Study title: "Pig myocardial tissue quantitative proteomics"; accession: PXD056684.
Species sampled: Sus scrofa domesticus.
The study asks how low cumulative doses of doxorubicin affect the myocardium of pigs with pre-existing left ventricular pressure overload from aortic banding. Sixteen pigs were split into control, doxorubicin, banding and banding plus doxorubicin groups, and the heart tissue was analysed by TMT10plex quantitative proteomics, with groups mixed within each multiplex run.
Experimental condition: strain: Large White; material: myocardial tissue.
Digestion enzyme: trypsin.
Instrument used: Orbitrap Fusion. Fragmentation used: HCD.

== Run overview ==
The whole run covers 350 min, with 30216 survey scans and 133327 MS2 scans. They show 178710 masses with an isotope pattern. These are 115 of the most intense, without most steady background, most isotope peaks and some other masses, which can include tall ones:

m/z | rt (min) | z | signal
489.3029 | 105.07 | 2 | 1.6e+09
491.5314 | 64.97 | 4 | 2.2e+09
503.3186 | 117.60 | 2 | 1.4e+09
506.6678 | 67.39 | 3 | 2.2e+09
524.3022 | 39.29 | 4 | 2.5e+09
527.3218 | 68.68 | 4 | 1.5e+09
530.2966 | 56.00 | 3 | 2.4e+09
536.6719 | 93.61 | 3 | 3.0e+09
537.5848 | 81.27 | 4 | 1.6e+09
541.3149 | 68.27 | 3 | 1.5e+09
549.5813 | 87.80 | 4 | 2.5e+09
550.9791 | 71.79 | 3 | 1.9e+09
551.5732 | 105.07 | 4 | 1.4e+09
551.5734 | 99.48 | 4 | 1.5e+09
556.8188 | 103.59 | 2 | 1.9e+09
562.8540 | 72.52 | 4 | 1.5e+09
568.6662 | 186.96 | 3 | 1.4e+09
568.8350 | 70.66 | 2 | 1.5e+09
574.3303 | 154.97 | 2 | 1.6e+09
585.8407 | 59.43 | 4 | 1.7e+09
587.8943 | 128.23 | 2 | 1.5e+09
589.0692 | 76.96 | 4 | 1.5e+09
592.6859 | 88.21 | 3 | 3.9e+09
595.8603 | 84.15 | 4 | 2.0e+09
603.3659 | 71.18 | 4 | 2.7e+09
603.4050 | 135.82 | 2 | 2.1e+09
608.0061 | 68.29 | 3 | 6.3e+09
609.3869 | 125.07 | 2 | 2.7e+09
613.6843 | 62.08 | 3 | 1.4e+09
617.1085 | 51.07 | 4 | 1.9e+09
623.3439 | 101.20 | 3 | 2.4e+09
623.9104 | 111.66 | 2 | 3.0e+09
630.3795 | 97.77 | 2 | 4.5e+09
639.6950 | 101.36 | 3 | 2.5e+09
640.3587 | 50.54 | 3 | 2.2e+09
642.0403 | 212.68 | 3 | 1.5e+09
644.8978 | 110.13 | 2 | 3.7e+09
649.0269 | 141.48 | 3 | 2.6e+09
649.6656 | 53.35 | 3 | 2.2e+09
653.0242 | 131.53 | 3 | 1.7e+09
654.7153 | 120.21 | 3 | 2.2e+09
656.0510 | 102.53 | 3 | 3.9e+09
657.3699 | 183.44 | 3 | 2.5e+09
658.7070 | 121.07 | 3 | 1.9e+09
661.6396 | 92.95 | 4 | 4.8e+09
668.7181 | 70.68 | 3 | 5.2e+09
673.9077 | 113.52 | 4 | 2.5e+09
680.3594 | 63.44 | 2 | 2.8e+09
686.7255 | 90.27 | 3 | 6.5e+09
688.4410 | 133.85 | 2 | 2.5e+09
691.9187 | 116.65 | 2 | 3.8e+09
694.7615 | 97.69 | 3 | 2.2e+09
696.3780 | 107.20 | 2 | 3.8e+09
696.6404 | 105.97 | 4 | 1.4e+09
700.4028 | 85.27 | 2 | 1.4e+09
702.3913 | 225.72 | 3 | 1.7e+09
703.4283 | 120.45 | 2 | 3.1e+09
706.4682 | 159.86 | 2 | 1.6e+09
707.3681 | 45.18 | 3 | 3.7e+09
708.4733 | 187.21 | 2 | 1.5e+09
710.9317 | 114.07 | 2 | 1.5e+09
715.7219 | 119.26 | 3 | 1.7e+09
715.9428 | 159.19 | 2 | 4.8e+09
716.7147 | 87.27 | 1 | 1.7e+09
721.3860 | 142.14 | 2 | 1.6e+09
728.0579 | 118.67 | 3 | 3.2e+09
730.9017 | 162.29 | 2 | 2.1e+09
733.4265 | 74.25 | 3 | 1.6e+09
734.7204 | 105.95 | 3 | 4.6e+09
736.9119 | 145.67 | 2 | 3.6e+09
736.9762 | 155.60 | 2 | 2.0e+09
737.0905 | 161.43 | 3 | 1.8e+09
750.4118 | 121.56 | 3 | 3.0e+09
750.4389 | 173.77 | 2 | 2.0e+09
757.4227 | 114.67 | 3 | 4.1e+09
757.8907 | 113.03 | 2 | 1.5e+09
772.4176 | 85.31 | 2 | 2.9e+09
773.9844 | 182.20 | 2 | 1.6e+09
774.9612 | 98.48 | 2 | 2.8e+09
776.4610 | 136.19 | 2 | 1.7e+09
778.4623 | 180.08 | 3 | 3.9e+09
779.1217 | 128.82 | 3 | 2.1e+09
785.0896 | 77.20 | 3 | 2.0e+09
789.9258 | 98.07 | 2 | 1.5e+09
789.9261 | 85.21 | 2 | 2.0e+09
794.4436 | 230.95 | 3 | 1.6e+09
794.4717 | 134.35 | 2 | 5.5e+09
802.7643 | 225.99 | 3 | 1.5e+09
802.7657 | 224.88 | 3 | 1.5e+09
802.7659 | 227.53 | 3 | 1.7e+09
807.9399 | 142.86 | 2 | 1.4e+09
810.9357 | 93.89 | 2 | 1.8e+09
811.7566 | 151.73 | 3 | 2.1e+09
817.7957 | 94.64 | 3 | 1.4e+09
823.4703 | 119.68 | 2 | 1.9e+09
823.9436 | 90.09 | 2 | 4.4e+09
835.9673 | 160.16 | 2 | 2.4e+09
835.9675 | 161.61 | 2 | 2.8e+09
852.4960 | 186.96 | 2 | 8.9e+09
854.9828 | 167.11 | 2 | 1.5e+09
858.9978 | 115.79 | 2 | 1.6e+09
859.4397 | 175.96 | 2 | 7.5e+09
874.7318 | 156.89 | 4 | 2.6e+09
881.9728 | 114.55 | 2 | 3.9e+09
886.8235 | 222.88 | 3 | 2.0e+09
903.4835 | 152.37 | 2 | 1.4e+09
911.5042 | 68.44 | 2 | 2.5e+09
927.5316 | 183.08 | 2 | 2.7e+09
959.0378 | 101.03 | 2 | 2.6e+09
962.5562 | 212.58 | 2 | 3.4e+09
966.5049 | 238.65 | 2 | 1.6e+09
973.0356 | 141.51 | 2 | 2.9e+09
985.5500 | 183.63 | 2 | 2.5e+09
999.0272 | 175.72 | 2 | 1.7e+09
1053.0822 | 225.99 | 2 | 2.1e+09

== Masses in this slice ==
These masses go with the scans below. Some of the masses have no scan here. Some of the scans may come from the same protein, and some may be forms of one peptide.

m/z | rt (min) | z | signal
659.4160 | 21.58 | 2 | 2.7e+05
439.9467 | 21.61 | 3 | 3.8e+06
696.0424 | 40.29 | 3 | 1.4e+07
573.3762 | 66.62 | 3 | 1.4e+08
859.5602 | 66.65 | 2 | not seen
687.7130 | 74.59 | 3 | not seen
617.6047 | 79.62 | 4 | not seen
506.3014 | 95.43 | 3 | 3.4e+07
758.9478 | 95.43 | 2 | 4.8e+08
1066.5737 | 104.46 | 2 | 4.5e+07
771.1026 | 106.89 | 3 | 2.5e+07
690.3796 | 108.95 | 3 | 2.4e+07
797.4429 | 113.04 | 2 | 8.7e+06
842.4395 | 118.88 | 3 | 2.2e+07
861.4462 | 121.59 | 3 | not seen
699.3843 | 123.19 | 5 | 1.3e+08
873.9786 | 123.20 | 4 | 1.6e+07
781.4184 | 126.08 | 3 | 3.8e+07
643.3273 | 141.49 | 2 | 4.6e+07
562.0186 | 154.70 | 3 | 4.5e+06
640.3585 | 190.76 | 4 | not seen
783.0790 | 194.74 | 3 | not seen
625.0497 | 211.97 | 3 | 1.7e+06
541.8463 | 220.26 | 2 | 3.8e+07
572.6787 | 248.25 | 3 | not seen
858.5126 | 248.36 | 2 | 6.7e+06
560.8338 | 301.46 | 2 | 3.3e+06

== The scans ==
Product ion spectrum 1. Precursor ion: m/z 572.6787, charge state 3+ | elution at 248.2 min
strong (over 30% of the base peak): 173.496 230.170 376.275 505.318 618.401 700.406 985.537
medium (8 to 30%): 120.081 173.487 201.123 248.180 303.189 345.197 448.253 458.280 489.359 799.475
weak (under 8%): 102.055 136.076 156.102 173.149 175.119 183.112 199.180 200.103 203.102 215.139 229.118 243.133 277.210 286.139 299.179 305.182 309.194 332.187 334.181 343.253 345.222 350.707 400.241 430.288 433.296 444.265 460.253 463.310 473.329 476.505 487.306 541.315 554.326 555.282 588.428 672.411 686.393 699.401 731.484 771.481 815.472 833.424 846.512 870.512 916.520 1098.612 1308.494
Ions assigned:
376.275  y1 +K[+229.1629]
505.318  y2 +E
618.401  y3 +L
731.484  y4 +I
846.512  y5 +D
345.197  b1 +[+229.1629]-D
458.280  b2 +L
700.406  b4 +LE
799.475  b5 +V
870.512  b6 +A
985.537  b7 +D
1098.612  b8 +I
487.306  y2-H2O
430.288  a2
672.411  a4
771.481  a5
201.123  internal-EV-CO
215.139  internal-LE-CO
229.118  internal-EV
243.133  internal-LE
286.139  internal-VAD
102.055  Imm-E
230.170  cleaved tag
ID: [+229.1629]-DLLEVADILEK[+229.1629] (very high)
Source protein: GrpE protein homolog (A0A8D0PZ52)

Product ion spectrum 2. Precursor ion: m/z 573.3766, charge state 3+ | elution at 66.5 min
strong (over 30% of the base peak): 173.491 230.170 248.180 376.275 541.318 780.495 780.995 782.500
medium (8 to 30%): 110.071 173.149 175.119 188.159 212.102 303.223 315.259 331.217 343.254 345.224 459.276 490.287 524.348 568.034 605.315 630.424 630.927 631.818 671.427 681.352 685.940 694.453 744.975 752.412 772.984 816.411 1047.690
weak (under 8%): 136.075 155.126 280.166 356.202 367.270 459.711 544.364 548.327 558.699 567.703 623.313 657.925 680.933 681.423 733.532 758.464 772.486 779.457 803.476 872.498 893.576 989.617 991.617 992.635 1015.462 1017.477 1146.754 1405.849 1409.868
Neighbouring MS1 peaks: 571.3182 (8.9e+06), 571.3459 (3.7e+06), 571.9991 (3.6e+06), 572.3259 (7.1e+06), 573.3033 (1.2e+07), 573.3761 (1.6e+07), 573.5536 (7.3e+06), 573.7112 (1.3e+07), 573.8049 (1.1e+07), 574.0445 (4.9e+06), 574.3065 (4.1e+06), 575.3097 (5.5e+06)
Ions assigned:
376.275  y1 +K[+229.1629]
733.532  y2 +K[+229.1629]
367.270  y2^2
1047.690  y5 +SNL
524.348  y5^2
1146.754  y6 +V
630.424  y7^2 +L
694.453  y8^2 +Q
331.217  b1 +[+229.1629]-T
459.276  b2 +Q
671.427  b4 +LV
758.464  b5 +S
872.498  b6 +N
685.940  y8-NH3^2
303.223  a1
544.364  a3
567.703  precursor-NH3^3
230.170  cleaved tag
630.927  y7^2+i
ID: [+229.1629]-TQLVSNLK[+229.1629]K[+229.1629] (very high)
Source protein: Aspartate aminotransferase, mitochondrial (GOT2, P00506)

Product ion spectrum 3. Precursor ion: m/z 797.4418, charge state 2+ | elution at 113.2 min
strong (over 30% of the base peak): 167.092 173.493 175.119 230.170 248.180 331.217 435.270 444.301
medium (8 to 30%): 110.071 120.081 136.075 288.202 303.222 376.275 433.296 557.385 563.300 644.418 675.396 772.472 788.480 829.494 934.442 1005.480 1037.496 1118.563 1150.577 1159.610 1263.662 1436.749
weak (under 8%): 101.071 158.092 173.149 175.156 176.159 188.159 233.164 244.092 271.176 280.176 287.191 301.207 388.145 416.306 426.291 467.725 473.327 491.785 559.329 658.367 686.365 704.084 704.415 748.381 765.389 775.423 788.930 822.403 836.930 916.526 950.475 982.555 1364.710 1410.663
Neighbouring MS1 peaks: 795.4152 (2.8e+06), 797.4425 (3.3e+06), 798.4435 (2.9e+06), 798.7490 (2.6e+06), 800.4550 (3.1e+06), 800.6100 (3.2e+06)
Ions assigned:
175.119  y1 +R
288.202  y2 +L
435.270  y3 +F
765.389  y6 +SQD
822.403  y7 +G
950.475  y8 +Q
1037.496  y9 +S
1150.577  y10 +I
1263.662  y11 +L
331.217  b1 +[+229.1629]-T
444.301  b2 +L
557.385  b3 +I
644.418  b4 +S
772.472  b5 +Q
829.494  b6 +G
916.526  b7 +S
1159.610  b9 +QD
158.092  y1-NH3
271.176  y2-NH3
426.291  b2-H2O
303.222  a1
416.306  a2
788.930  precursor-NH3^2
388.145  internal-GSQD
101.071  Imm-Q
120.081  Imm-F
230.170  cleaved tag
ID: [+229.1629]-TLISQGSQDFLR (very high)
Source protein: Uncharacterized protein (A0A8D1K4H0)

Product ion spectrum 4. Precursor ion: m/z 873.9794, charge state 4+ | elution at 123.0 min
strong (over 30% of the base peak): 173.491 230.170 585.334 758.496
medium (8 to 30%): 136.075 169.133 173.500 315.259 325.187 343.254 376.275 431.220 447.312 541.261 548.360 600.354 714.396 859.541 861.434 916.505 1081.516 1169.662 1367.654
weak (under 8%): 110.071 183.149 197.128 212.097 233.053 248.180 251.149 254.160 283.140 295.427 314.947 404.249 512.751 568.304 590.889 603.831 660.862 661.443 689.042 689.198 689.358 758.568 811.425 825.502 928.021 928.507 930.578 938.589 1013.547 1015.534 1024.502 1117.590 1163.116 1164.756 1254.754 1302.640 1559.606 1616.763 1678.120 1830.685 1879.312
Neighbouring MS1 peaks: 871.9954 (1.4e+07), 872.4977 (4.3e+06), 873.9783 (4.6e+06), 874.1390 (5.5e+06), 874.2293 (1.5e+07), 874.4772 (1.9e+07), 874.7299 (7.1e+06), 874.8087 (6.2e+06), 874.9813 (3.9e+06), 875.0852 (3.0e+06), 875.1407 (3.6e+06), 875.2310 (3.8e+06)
Ions assigned:
376.275  y1 +K[+229.1629]
916.505  y5
1169.662  y7 +PR
585.334  y7^2
343.254  b1 +[+229.1629]-I
825.502  b6
938.589  b7 +I
1164.756  b9 +LL
928.021  b15^2
811.425  y12-NH3^2
315.259  a1
110.071  Imm-H
230.170  cleaved tag
ID: [+229.1629]-IPAQSVILLHAC[+57.0215]AHNPTGVDPRPEQWK[+229.1629] (high)
Source protein: Aspartate aminotransferase, mitochondrial (GOT2, P00506)
Looks chimeric with: [+229.1629]-VAAENM[+15.9949]YGVGEPVQATPITAK[+229.1629] [z=3] - y2 447.312, y3 548.360, b4 600.354, y4 661.443, b5 714.396, y5 758.496, y6 859.541, b6 861.434, y7 930.578, b7 1024.502, b8 1081.516, y10 1254.754

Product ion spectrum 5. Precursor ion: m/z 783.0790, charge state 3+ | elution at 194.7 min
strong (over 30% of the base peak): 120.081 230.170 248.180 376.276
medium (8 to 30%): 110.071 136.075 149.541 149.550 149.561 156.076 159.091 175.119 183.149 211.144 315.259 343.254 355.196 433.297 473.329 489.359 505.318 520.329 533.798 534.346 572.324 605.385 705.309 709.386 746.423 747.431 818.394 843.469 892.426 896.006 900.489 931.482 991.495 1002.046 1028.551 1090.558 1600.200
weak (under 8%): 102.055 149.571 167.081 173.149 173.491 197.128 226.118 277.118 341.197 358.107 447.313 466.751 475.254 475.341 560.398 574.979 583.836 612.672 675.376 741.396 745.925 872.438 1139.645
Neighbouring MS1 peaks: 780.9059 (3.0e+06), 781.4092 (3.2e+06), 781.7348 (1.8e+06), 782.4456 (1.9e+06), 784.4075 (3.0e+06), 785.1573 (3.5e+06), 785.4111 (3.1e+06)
Ions assigned:
376.276  y1 +K[+229.1629]
520.329  y3 +GS
343.254  b1 +[+229.1629]-L
931.482  b6-H2O
315.259  a1
102.055  Imm-E
120.081  Imm-F
230.170  cleaved tag
ID: [+229.1629]-LFPNTM[+15.9949]LFASEAC[+57.0215]VGSK[+229.1629] isolated at M+1 (very low)
Source protein: Lysosomal acid glucosylceramidase (GBA1, Q70KH2), if the peptide is right

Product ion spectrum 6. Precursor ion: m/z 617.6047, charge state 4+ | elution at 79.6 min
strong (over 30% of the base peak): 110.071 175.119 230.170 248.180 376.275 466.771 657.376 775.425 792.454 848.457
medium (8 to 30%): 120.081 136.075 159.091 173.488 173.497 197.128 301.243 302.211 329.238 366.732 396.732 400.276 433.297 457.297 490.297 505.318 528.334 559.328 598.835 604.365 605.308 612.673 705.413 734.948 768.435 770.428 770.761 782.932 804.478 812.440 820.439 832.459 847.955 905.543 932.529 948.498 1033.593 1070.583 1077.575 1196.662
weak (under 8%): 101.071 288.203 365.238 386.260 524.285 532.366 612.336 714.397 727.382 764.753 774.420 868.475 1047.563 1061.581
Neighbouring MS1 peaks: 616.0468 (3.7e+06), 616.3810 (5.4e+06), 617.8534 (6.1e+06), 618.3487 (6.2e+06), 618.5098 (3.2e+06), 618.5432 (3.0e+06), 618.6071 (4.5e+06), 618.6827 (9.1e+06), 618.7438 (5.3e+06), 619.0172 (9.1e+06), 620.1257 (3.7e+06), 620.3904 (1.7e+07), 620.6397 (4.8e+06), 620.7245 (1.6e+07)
Ions assigned:
175.119  y1 +R
302.211  y3^2 +AK[+229.1629]
366.732  y4^2 +E
932.529  y6 +AE
466.771  y6^2
1047.563  y7 +D
524.285  y7^2
782.932  y9^2 +C[+57.0215]K[+229.1629]
832.459  y10^2 +V
329.238  b1 +[+229.1629]-V
386.260  b2 +G
457.297  b3 +A
604.365  b4 +F
705.413  b5 +T
804.478  b6 +V
768.435  b10^2
868.475  b12^2 +AE
774.420  y9-NH3^2
1061.581  y15-NH3^2
301.243  a1
120.081  Imm-F
230.170  cleaved tag
ID: [+229.1629]-VGAFTVVC[+57.0215]K[+229.1629]DAEEAK[+229.1629]R (very high)
Source protein: Aspartate aminotransferase, mitochondrial (GOT2, P00506)

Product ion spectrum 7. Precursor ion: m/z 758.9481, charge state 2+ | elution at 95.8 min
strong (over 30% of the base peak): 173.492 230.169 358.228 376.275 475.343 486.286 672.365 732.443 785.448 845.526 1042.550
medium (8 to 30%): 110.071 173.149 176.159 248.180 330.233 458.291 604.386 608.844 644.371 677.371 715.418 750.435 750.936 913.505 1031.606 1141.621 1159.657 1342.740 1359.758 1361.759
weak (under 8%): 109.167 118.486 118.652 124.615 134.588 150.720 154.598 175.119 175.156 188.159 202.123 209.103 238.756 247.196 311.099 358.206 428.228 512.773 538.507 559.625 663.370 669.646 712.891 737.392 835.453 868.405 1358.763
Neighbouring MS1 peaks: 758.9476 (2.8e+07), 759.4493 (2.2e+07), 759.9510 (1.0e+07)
Ions assigned:
376.275  y1 +K[+229.1629]
475.343  y2 +V
604.386  y3 +E
732.443  y4 +Q
845.526  y5 +L
1031.606  y6 +W
1159.657  y7 +Q
358.228  b1 +[+229.1629]-Q
486.286  b2 +Q
672.365  b3 +W
785.448  b4 +L
913.505  b5 +Q
1042.550  b6 +E
1141.621  b7 +V
715.418  y4-NH3
330.233  a1
458.291  a2
644.371  a3
750.435  precursor-NH3^2
428.228  internal-QWL
230.169  cleaved tag
750.936  precursor-NH3^2+i
ID: [+229.1629]-QQWLQEVK[+229.1629] (very high)
Source protein: Aspartate aminotransferase, mitochondrial (GOT2, P00506)

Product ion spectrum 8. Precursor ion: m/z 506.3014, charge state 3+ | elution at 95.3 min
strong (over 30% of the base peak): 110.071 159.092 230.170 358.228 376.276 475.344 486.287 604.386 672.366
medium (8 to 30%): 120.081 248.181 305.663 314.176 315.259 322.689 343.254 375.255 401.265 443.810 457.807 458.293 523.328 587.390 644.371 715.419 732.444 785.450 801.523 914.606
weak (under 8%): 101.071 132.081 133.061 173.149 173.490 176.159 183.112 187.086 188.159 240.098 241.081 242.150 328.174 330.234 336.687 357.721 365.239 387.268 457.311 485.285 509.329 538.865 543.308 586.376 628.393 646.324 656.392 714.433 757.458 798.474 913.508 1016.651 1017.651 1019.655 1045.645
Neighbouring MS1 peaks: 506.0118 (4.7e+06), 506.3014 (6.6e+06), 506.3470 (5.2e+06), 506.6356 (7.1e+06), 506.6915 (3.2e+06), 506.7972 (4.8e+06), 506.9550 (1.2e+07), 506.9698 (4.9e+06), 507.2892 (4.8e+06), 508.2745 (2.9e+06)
Same neutral mass as scan 7, at another charge. The peaks in common include scan 7's b2, b3, b4, b5, y1, y2, y3 and y4.
Ions assigned:
376.276  y1 +K[+229.1629]
475.344  y2 +V
604.386  y3 +E
732.444  y4 +Q
358.228  b1 +[+229.1629]-Q
486.287  b2 +Q
672.366  b3 +W
785.450  b4 +L
913.508  b5 +Q
586.376  y3-H2O
714.433  y4-H2O
715.419  y4-NH3
357.721  y4-H2O^2
330.234  a1
458.293  a2
644.371  a3
757.458  a4
242.150  internal-LQ
101.071  Imm-Q
159.092  Imm-W
230.170  cleaved tag
ID: [+229.1629]-QQWLQEVK[+229.1629] (very high)
Source protein: Aspartate aminotransferase, mitochondrial (GOT2, P00506)

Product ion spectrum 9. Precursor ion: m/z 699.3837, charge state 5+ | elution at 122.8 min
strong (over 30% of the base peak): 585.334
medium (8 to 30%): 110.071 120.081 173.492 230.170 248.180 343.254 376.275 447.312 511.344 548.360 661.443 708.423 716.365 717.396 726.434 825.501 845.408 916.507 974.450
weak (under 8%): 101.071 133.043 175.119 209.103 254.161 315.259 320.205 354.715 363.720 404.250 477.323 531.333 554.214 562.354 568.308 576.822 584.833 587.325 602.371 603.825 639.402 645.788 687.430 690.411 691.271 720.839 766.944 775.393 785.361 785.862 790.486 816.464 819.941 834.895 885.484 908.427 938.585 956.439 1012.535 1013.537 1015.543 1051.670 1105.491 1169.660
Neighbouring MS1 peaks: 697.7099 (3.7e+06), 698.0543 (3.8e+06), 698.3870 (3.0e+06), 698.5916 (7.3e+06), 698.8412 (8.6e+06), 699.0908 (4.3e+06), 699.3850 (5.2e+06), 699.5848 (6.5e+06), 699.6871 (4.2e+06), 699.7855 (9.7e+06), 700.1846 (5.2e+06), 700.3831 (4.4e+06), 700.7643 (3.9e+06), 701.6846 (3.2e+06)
Same neutral mass as scan 4, at another charge and at about the same time. The peaks in common include that scan's b1, b6, b7, y1, y5, y7 and y7^2.
Ions assigned:
376.275  y1 +K[+229.1629]
562.354  y2 +W
690.411  y3 +Q
916.507  y5 +PE
1169.660  y7 +PR
585.334  y7^2
819.941  y12^2
343.254  b1 +[+229.1629]-I
511.344  b3 +PA
639.402  b4 +Q
726.434  b5 +S
825.501  b6 +V
938.585  b7 +I
1051.670  b8 +L
766.944  b12^2
576.822  y7-NH3^2
708.423  b5-H2O
315.259  a1
209.103  internal-HA
254.161  internal-PR
101.071  Imm-Q
110.071  Imm-H
133.043  Imm-C(cam)
230.170  cleaved tag
ID: [+229.1629]-IPAQSVILLHAC[+57.0215]AHNPTGVDPRPEQWK[+229.1629] (very high)
Source protein: Aspartate aminotransferase, mitochondrial (GOT2, P00506)

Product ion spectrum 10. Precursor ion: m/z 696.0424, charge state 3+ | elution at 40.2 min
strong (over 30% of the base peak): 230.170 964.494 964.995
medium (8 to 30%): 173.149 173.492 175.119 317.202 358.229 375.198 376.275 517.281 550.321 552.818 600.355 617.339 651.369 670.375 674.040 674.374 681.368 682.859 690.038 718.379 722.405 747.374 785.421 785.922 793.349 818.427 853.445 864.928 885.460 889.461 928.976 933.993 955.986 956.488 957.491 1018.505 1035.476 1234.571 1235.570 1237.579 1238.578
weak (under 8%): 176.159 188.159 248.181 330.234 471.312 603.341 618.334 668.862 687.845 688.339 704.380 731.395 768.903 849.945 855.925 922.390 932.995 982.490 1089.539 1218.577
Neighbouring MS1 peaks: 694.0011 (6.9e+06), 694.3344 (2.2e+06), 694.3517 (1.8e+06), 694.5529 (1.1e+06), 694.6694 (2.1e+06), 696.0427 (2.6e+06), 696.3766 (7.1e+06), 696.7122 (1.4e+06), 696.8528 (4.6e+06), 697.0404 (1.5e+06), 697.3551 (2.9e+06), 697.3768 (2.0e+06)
Ions assigned: -
ID: none found

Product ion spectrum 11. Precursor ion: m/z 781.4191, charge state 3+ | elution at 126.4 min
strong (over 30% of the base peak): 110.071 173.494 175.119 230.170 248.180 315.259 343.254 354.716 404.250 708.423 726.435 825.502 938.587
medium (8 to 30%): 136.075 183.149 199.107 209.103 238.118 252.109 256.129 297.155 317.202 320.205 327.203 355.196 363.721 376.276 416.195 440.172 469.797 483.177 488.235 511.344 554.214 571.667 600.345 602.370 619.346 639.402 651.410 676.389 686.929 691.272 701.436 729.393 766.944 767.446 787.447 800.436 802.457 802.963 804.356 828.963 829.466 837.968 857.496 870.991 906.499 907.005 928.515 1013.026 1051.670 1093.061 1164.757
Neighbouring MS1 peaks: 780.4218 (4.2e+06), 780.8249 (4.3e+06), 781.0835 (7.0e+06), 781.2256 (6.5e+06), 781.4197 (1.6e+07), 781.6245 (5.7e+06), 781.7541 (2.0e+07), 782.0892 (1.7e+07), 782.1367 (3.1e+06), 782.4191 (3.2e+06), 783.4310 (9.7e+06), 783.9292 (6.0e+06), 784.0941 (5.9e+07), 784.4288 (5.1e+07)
Relative to scan 9, the neutral mass is about 1150.65 Da lighter. The peaks in common include that scan's b1, b3, b4, b5, b6, b7, b8 and b12^2.
Ions assigned:
488.235  y5
343.254  b1 +[+229.1629]-I
511.344  b3 +PA
639.402  b4 +Q
726.435  b5 +S
825.502  b6 +V
938.587  b7 +I
1051.670  b8 +L
1164.757  b9 +L
651.410  b10^2 +H
686.929  b11^2 +A
766.944  b12^2 +C[+57.0215]
802.457  b13^2 +A
870.991  b14^2 +H
708.423  b5-H2O
315.259  a1
238.118  internal-PTG-H2O
256.129  internal-PTG
297.155  internal-PAQ
355.196  internal-PTGV
440.172  internal-HAC[+57.0215]A
483.177  internal-C[+57.0215]AHN
110.071  Imm-H
230.170  cleaved tag
767.446  b12^2+i
802.963  b13^2+i
ID: [+229.1629]-IPAQSVILLHAC[+57.0215]AHNPTGVD (very high)
Source protein: Aspartate aminotransferase, mitochondrial (GOT2, P00506)

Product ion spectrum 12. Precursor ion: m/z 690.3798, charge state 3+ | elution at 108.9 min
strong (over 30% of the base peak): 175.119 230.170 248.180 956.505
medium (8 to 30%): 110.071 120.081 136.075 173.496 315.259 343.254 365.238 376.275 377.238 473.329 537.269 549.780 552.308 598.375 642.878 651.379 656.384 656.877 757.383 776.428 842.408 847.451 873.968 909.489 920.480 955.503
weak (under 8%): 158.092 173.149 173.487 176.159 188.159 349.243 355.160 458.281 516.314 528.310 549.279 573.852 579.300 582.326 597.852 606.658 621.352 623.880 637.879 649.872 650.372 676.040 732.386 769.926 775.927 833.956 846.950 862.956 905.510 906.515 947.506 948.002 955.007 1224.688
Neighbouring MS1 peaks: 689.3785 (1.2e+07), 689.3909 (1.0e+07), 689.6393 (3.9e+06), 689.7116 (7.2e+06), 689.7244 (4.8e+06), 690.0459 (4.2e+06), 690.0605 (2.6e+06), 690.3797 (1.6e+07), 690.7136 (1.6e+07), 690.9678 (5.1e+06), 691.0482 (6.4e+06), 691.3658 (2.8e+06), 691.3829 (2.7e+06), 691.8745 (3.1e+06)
Ions assigned:
175.119  y1 +R
757.383  y6
642.878  y9^2 +GIK[+229.1629]
846.950  y12^2 +C[+57.0215]FT
377.238  b1 +[+229.1629]-F
537.269  b2 +C[+57.0215]
842.408  b5 +FTG
656.877  b7^2 +IK[+229.1629]
769.926  b9^2 +PE
833.956  b10^2 +Q
948.002  b12^2 +VE
158.092  y1-NH3
349.243  a1
355.160  internal-PEQ
120.081  Imm-F
230.170  cleaved tag
847.451  y12^2+i
ID: [+229.1629]-FC[+57.0215]FTGIK[+229.1629]PEQVER (very high)
Source protein: Aspartate aminotransferase, mitochondrial (GOT2, P00506)

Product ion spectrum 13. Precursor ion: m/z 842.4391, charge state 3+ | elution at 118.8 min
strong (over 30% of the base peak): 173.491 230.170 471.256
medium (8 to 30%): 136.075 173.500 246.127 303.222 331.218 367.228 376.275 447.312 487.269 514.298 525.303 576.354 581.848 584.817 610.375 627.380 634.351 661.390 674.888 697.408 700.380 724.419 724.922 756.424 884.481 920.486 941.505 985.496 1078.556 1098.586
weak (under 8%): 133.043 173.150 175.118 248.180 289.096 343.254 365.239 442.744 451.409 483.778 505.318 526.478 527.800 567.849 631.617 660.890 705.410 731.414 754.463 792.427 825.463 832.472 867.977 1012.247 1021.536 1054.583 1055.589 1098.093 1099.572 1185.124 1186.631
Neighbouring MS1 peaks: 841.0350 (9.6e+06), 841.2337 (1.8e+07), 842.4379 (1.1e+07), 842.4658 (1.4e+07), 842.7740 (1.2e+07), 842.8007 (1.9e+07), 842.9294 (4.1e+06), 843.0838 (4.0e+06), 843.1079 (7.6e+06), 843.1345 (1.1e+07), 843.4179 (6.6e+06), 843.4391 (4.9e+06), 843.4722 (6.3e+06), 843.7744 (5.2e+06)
Ions assigned:
376.275  y1 +K[+229.1629]
447.312  y2 +A
610.375  y3 +Y
697.408  y4 +S
825.463  y5 +Q
985.496  y6 +C[+57.0215]
1098.586  y7 +L
367.228  b1 +[+229.1629]-H
514.298  b2 +F
627.380  b3 +I
756.424  b4 +E
884.481  b5 +Q
442.744  b5^2
941.505  b6 +G
471.256  b6^2
1054.583  b7 +I
527.800  b7^2
584.817  b8^2 +N
634.351  b9^2 +V
133.043  Imm-C(cam)
136.075  Imm-Y
230.170  cleaved tag
1055.589  b7+i
ID: [+229.1629]-HFIEQGINVC[+57.0215]LC[+57.0215]QSYAK[+229.1629] (very high)
Source protein: Aspartate aminotransferase, mitochondrial (GOT2, P00506)

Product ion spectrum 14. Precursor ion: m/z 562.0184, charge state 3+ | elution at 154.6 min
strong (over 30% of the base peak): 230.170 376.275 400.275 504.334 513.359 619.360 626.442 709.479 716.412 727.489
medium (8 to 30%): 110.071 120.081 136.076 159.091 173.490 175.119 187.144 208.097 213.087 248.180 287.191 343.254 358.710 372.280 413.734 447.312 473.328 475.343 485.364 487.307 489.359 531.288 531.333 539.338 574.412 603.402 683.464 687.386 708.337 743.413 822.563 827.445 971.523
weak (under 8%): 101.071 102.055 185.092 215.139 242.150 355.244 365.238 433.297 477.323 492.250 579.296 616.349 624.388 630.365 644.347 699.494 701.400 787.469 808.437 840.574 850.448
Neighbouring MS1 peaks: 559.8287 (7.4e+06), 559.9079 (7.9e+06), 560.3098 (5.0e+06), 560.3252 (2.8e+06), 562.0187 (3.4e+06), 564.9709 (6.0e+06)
Ions assigned:
376.275  y1 +K[+229.1629]
504.334  y2 +Q
619.360  y3 +D
716.412  y4 +P
358.710  y4^2
287.191  b1 +[+229.1629]-G
400.275  b2 +L
513.359  b3 +L
626.442  b4 +L
727.489  b5 +T
840.574  b6 +L
487.307  y2-NH3
827.445  y5-NH3
413.734  y5-H2O^2
709.479  b5-H2O
822.563  b6-H2O
372.280  a2
485.364  a3
699.494  a5
185.092  internal-PD-CO
187.144  internal-LT-CO
213.087  internal-PD
215.139  internal-LT
242.150  internal-LQ
101.071  Imm-Q
230.170  cleaved tag
ID: [+229.1629]-GLLLTLQPDQK[+229.1629] (very high)
Source protein: Lysosomal acid glucosylceramidase (GBA1, Q70KH2)

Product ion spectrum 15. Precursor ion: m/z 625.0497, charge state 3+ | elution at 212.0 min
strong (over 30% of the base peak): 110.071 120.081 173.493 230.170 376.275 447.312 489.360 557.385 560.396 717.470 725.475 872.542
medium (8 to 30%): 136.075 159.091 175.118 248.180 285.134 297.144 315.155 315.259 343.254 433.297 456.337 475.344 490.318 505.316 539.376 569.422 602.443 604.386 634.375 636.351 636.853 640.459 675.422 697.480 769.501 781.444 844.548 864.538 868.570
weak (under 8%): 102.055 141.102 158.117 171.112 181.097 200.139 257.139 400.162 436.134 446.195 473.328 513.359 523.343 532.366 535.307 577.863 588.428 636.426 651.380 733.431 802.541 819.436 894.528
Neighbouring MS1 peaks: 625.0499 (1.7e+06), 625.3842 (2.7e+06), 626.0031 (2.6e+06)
Ions assigned:
376.275  y1 +K[+229.1629]
489.360  y2 +L
602.443  y3 +I
717.470  y4 +D
864.538  y5 +F
343.254  b1 +[+229.1629]-L
456.337  b2 +L
557.385  b3 +T
725.475  b5 +PA
872.542  b6 +F
636.351  b9^2 +HFD
539.376  b3-H2O
636.426  b4-H2O
315.259  a1
697.480  a5
844.548  a6
257.139  internal-FH-CO
285.134  internal-FH
400.162  internal-HFD
110.071  Imm-H
120.081  Imm-F
230.170  cleaved tag
636.853  b9^2+i
ID: [+229.1629]-LLTPAFHFDILK[+229.1629] (very high)
Source protein: Uncharacterized protein (A0A8D1K4H0)

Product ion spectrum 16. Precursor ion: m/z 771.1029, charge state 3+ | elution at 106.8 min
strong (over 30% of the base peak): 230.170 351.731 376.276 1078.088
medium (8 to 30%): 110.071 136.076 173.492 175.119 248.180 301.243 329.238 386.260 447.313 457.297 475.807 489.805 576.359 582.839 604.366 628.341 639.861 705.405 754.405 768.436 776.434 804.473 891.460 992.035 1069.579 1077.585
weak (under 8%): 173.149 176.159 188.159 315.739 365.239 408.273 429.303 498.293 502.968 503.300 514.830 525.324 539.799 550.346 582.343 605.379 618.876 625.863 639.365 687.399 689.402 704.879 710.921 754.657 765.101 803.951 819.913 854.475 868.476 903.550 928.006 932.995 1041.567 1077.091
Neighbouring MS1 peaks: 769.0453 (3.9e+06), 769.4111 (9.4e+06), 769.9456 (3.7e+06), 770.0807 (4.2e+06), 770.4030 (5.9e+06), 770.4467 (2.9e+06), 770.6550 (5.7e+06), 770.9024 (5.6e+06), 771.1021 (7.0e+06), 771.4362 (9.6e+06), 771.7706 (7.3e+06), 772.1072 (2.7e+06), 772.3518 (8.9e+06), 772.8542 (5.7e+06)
Relative to scan 6, this peptide measures about 156.10 Da lighter. Shared peaks include that scan's b1, b2, b3, b4, b10^2 and b12^2. Moved by the same mass, divided by the ion's charge: scan 6's y6 to 776.434 (y5 here), y7 to 891.460 (y6 here), y9^2 to 704.879 (y8^2 here).
Ions assigned:
376.276  y1 +K[+229.1629]
447.313  y2 +A
576.359  y3 +E
776.434  y5 +AE
891.460  y6 +D
704.879  y8^2 +C[+57.0215]K[+229.1629]
854.475  y11^2 +TVV
928.006  y12^2 +F
992.035  y14^2 +GA
329.238  b1 +[+229.1629]-V
386.260  b2 +G
457.297  b3 +A
604.366  b4 +F
903.550  b7 +TVV
710.921  b9^2 +C[+57.0215]K[+229.1629]
768.436  b10^2 +D
803.951  b11^2 +A
868.476  b12^2 +E
932.995  b13^2 +E
687.399  b5-H2O
301.243  a1
429.303  a3
765.101  precursor-H2O^3
230.170  cleaved tag
ID: [+229.1629]-VGAFTVVC[+57.0215]K[+229.1629]DAEEAK[+229.1629] (very high)
Source protein: Aspartate aminotransferase, mitochondrial (GOT2, P00506)

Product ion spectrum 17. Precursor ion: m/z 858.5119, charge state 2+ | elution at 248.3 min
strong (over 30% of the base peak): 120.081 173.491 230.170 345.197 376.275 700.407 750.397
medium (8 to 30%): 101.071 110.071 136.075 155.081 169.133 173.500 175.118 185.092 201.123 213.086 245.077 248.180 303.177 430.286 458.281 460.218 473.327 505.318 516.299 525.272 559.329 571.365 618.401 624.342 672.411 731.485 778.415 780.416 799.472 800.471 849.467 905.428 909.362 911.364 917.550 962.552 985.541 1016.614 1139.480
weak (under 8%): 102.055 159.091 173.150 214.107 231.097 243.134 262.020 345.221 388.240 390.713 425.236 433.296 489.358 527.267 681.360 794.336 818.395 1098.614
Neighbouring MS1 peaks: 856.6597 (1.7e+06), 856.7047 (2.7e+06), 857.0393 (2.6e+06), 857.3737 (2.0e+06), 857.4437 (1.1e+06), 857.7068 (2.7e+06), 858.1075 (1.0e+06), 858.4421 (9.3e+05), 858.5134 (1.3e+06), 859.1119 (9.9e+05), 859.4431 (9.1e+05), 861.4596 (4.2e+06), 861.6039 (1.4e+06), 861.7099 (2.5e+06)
Same neutral mass as scan 1, at another charge and at about the same time. Shared peaks include scan 1's b4, b5, b7, b8, y1, y2, y3 and y4.
Ions assigned:
376.275  y1 +K[+229.1629]
505.318  y2 +E
618.401  y3 +L
731.485  y4 +I
917.550  y6 +AD
1016.614  y7 +V
345.197  b1 +[+229.1629]-D
458.281  b2 +L
571.365  b3 +L
700.407  b4 +E
799.472  b5 +V
985.541  b7 +AD
1098.614  b8 +I
430.286  a2
672.411  a4
102.055  Imm-E
230.170  cleaved tag
ID: [+229.1629]-DLLEVADILEK[+229.1629] (very high)
Source protein: GrpE protein homolog (A0A8D0PZ52)
Looks chimeric with: [+229.1629]-ASFTNVIETQFTVSGLTEDQR [z=3] - y1 175.118, y2 303.177, b2 388.240, b5 750.397, y7 818.395, b6 849.467, y8 905.428, b7 962.552

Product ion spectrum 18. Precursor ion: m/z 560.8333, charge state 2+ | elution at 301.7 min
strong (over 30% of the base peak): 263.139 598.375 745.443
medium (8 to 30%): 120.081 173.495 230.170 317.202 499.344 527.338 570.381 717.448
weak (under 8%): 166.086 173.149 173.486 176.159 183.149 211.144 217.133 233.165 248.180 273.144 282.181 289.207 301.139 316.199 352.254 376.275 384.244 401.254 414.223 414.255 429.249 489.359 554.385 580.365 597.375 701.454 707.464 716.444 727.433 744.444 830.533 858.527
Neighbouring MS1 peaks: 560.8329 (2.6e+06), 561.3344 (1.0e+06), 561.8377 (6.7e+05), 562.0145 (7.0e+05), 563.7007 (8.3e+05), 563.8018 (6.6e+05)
Ions assigned:
166.086  y1 +F
263.139  y2 +P
317.202  b1 +[+229.1629]-S
414.255  b2 +P
527.338  b3 +L
598.375  b4 +A
745.443  b5 +F
858.527  b6 +I
580.365  b4-H2O
727.433  b5-H2O
289.207  a1
499.344  a3
570.381  a4
717.448  a5
830.533  a6
183.149  internal-PL-CO
211.144  internal-PL
282.181  internal-PLA
429.249  internal-PLAF
120.081  Imm-F
230.170  cleaved tag
ID: [+229.1629]-SPLAFIPF (very high)
Source protein: Uncharacterized protein (A0A8D1K4H0)

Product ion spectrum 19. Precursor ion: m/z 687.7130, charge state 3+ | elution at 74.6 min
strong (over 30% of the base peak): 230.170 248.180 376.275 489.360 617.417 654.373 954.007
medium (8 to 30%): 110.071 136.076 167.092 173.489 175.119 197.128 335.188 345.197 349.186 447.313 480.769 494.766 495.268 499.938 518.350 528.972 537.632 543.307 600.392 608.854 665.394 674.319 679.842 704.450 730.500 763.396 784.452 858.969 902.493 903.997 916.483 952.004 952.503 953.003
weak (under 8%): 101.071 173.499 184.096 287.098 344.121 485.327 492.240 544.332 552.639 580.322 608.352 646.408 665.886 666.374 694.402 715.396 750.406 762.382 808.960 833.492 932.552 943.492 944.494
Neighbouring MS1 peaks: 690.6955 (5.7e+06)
Ions assigned:
376.275  y1 +K[+229.1629]
489.360  y2 +L
617.417  y3 +Q
704.450  y4 +S
833.492  y5 +E
932.552  y6 +V
694.402  y9^2 +AK[+100.0160]R
858.969  y12^2 +AEE
345.197  b1 +[+229.1629]-D
674.319  b4 +AEE
600.392  y3-NH3
101.071  Imm-Q
230.170  cleaved tag
ID: [+229.1629]-DAEEAK[+100.0160]RVESQLK[+229.1629] (high)
Source protein: Aspartate aminotransferase, mitochondrial (GOT2, P00506)

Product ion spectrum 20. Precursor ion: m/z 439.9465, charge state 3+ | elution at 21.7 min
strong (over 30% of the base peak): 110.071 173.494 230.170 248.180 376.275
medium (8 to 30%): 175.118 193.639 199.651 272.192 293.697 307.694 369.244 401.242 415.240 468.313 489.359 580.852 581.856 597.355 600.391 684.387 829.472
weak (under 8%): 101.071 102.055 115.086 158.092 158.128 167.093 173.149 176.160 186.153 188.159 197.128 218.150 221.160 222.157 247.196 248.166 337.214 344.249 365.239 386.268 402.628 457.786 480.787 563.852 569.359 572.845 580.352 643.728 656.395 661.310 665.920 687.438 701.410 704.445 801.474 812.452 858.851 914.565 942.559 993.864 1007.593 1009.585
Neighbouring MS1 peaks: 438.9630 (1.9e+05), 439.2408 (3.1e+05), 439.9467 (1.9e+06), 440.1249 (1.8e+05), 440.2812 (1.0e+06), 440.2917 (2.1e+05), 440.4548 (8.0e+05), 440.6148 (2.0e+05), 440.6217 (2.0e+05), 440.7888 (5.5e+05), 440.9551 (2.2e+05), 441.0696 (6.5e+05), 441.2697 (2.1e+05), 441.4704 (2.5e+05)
Compared with scan 19, this peptide measures about 743.30 Da lighter. Shared peaks include scan 19's y1, y2 and y4.
Ions assigned:
376.275  y1 +K[+229.1629]
489.359  y2 +L
704.445  y4 +SQ
386.268  b1 +[+229.1629]-R
193.639  b1^2
307.694  b3^2 +VE
701.410  b4 +S
829.472  b5 +Q
415.240  b5^2
942.559  b6 +L
600.391  y3-NH3
468.313  b2-NH3
597.355  b3-NH3
684.387  b4-NH3
812.452  b5-NH3
801.474  a5
914.565  a6
101.071  Imm-Q
102.055  Imm-E
230.170  cleaved tag
ID: [+229.1629]-RVESQLK[+229.1629] (high)
Source protein: Aspartate aminotransferase, mitochondrial (GOT2, P00506)

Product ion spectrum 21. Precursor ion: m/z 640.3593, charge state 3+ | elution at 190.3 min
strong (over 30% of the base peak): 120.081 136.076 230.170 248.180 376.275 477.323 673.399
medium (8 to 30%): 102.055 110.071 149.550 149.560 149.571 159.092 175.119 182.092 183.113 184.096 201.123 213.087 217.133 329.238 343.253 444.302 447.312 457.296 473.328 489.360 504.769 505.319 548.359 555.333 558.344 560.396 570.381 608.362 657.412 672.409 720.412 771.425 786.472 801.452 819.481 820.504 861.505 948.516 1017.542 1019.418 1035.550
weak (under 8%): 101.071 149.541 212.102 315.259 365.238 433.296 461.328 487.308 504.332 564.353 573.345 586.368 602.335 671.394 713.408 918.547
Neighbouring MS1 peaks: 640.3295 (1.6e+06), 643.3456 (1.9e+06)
Ions assigned:
376.275  y1 +K[+229.1629]
477.323  y2 +T
608.362  y3 +M
771.425  y4 +Y
343.253  b1 +[+229.1629]-L
444.302  b2 +T
672.409  b3 +K[+100.0160]
801.452  b4 +E
948.516  b5 +F
1035.550  b6 +S
1017.542  b6-H2O
315.259  a1
102.055  Imm-E
120.081  Imm-F
136.076  Imm-Y
230.170  cleaved tag
ID: [+229.1629]-LTK[+100.0160]EFSIYMTK[+229.1629] (high)
Source protein: Aspartate aminotransferase, mitochondrial (GOT2, P00506)

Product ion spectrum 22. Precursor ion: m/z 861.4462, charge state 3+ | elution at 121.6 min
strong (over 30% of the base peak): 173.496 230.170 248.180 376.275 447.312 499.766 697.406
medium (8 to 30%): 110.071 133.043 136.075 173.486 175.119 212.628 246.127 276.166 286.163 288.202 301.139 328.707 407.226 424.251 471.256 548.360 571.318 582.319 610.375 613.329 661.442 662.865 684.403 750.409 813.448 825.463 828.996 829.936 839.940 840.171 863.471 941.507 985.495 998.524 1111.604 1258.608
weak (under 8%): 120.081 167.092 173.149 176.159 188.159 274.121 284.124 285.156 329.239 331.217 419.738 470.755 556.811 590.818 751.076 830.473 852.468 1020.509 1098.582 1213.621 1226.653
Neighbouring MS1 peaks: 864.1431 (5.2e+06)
Against scan 13, this peptide measures about 57.02 Da heavier. Recurring here: scan 13's y1, y2, y3, y4, y5, y6 and y7. Moved by the same mass: that scan's b1 to 424.251, b2 to 571.318, b3 to 684.403, b4 to 813.448, b5 to 941.507.
Ions assigned:
376.275  y1 +K[+229.1629]
447.312  y2 +A
610.375  y3 +Y
697.406  y4 +S
825.463  y5 +Q
985.495  y6 +C[+57.0215]
1098.582  y7 +L
1258.608  y8 +C[+57.0215]
424.251  b1 +[+229.1629]-H[+57.0215]
212.628  b1^2
571.318  b2 +F
286.163  b2^2
684.403  b3 +I
813.448  b4 +E
407.226  b4^2
941.507  b5 +Q
471.256  b5^2
998.524  b6 +G
499.766  b6^2
1111.604  b7 +I
613.329  b8^2 +N
662.865  b9^2 +V
246.127  internal-C[+57.0215]L-CO
274.121  internal-C[+57.0215]L
285.156  internal-GIN
110.071  Imm-H
120.081  Imm-F
133.043  Imm-C(cam)
136.075  Imm-Y
230.170  cleaved tag
ID: [+229.1629]-H[+57.0215]FIEQGINVC[+57.0215]LC[+57.0215]QSYAK[+229.1629] (high)
Source protein: Aspartate aminotransferase, mitochondrial (GOT2, P00506)

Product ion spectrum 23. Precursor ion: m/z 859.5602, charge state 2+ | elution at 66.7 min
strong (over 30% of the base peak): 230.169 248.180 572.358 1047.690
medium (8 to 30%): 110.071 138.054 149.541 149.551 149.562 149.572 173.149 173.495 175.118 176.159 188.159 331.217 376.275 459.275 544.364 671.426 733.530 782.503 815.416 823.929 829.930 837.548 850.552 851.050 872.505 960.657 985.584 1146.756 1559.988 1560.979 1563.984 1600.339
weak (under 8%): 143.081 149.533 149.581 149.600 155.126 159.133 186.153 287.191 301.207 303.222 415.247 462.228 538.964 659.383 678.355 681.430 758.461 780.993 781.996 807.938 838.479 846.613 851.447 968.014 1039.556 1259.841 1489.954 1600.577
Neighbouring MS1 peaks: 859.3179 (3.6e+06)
Same neutral mass as scan 2, in a different charge state and at about the same time. Recurring here: that scan's b2, b4, b5, b6, y1, y2, y5 and y6.
Ions assigned:
376.275  y1 +K[+229.1629]
733.530  y2 +K[+229.1629]
846.613  y3 +L
960.657  y4 +N
1047.690  y5 +S
1146.756  y6 +V
1259.841  y7 +L
331.217  b1 +[+229.1629]-T
459.275  b2 +Q
572.358  b3 +L
671.426  b4 +V
758.461  b5 +S
872.505  b6 +N
985.584  b7 +L
303.222  a1
544.364  a3
850.552  precursor-H2O^2
851.050  precursor-NH3^2
230.169  cleaved tag
ID: [+229.1629]-TQLVSNLK[+229.1629]K[+229.1629] (very high)
Source protein: Aspartate aminotransferase, mitochondrial (GOT2, P00506)

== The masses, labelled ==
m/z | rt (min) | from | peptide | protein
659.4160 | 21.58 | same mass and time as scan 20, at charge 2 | [+229.1629]-RVESQLK[+229.1629] | GOT2
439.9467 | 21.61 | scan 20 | [+229.1629]-RVESQLK[+229.1629] | GOT2
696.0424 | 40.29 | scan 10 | not assigned | -
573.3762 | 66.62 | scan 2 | [+229.1629]-TQLVSNLK[+229.1629]K[+229.1629] | GOT2
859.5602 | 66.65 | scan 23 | [+229.1629]-TQLVSNLK[+229.1629]K[+229.1629] | GOT2
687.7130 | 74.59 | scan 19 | [+229.1629]-DAEEAK[+100.0160]RVESQLK[+229.1629] | GOT2
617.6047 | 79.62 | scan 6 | [+229.1629]-VGAFTVVC[+57.0215]K[+229.1629]DAEEAK[+229.1629]R | GOT2
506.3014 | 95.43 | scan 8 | [+229.1629]-QQWLQEVK[+229.1629] | GOT2
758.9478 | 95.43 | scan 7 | [+229.1629]-QQWLQEVK[+229.1629] | GOT2
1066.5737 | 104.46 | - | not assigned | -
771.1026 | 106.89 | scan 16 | [+229.1629]-VGAFTVVC[+57.0215]K[+229.1629]DAEEAK[+229.1629] | GOT2
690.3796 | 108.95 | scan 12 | [+229.1629]-FC[+57.0215]FTGIK[+229.1629]PEQVER | GOT2
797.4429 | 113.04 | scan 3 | [+229.1629]-TLISQGSQDFLR | Uncharacterized protein (A0A8D1K4H0)
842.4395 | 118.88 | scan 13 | [+229.1629]-HFIEQGINVC[+57.0215]LC[+57.0215]QSYAK[+229.1629] | GOT2
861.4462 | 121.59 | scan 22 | [+229.1629]-H[+57.0215]FIEQGINVC[+57.0215]LC[+57.0215]QSYAK[+229.1629] | GOT2
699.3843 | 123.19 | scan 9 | [+229.1629]-IPAQSVILLHAC[+57.0215]AHNPTGVDPRPEQWK[+229.1629] | GOT2
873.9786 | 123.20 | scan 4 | [+229.1629]-IPAQSVILLHAC[+57.0215]AHNPTGVDPRPEQWK[+229.1629] | GOT2
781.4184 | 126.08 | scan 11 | [+229.1629]-IPAQSVILLHAC[+57.0215]AHNPTGVD | GOT2
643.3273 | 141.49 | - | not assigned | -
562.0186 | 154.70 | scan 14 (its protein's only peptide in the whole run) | [+229.1629]-GLLLTLQPDQK[+229.1629] | GBA1 (rests on one peptide)
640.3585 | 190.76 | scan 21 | [+229.1629]-LTK[+100.0160]EFSIYMTK[+229.1629] | GOT2
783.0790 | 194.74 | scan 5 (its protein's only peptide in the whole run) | [+229.1629]-LFPNTM[+15.9949]LFASEAC[+57.0215]VGSK[+229.1629] isolated at M+1 (only a guess) | GBA1, if the peptide is right (rests on one peptide)
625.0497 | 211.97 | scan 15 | [+229.1629]-LLTPAFHFDILK[+229.1629] | Uncharacterized protein (A0A8D1K4H0)
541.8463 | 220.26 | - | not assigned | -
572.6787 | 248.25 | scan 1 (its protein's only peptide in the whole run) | [+229.1629]-DLLEVADILEK[+229.1629] | GrpE protein homolog (A0A8D0PZ52) (rests on one peptide)
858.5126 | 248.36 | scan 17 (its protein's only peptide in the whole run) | [+229.1629]-DLLEVADILEK[+229.1629] | GrpE protein homolog (A0A8D0PZ52) (rests on one peptide)
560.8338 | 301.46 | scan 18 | [+229.1629]-SPLAFIPF | Uncharacterized protein (A0A8D1K4H0)

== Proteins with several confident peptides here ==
- Scans 2, 4, 6, 7, 8, 9, 11, 12, 13, 16, 19, 20, 21, 22 and 23: 11 peptides of Aspartate aminotransferase, mitochondrial (GOT2, P00506). These scans cover residues 201-227, 263-279, 288-309, 338-345, 356-364 and 381-404 of its 430 residues.
- Scans 3, 15 and 18: 3 peptides of Uncharacterized protein (A0A8D1K4H0). These scans cover residues 304-315, 431-442 and 674-681 of its 744 residues.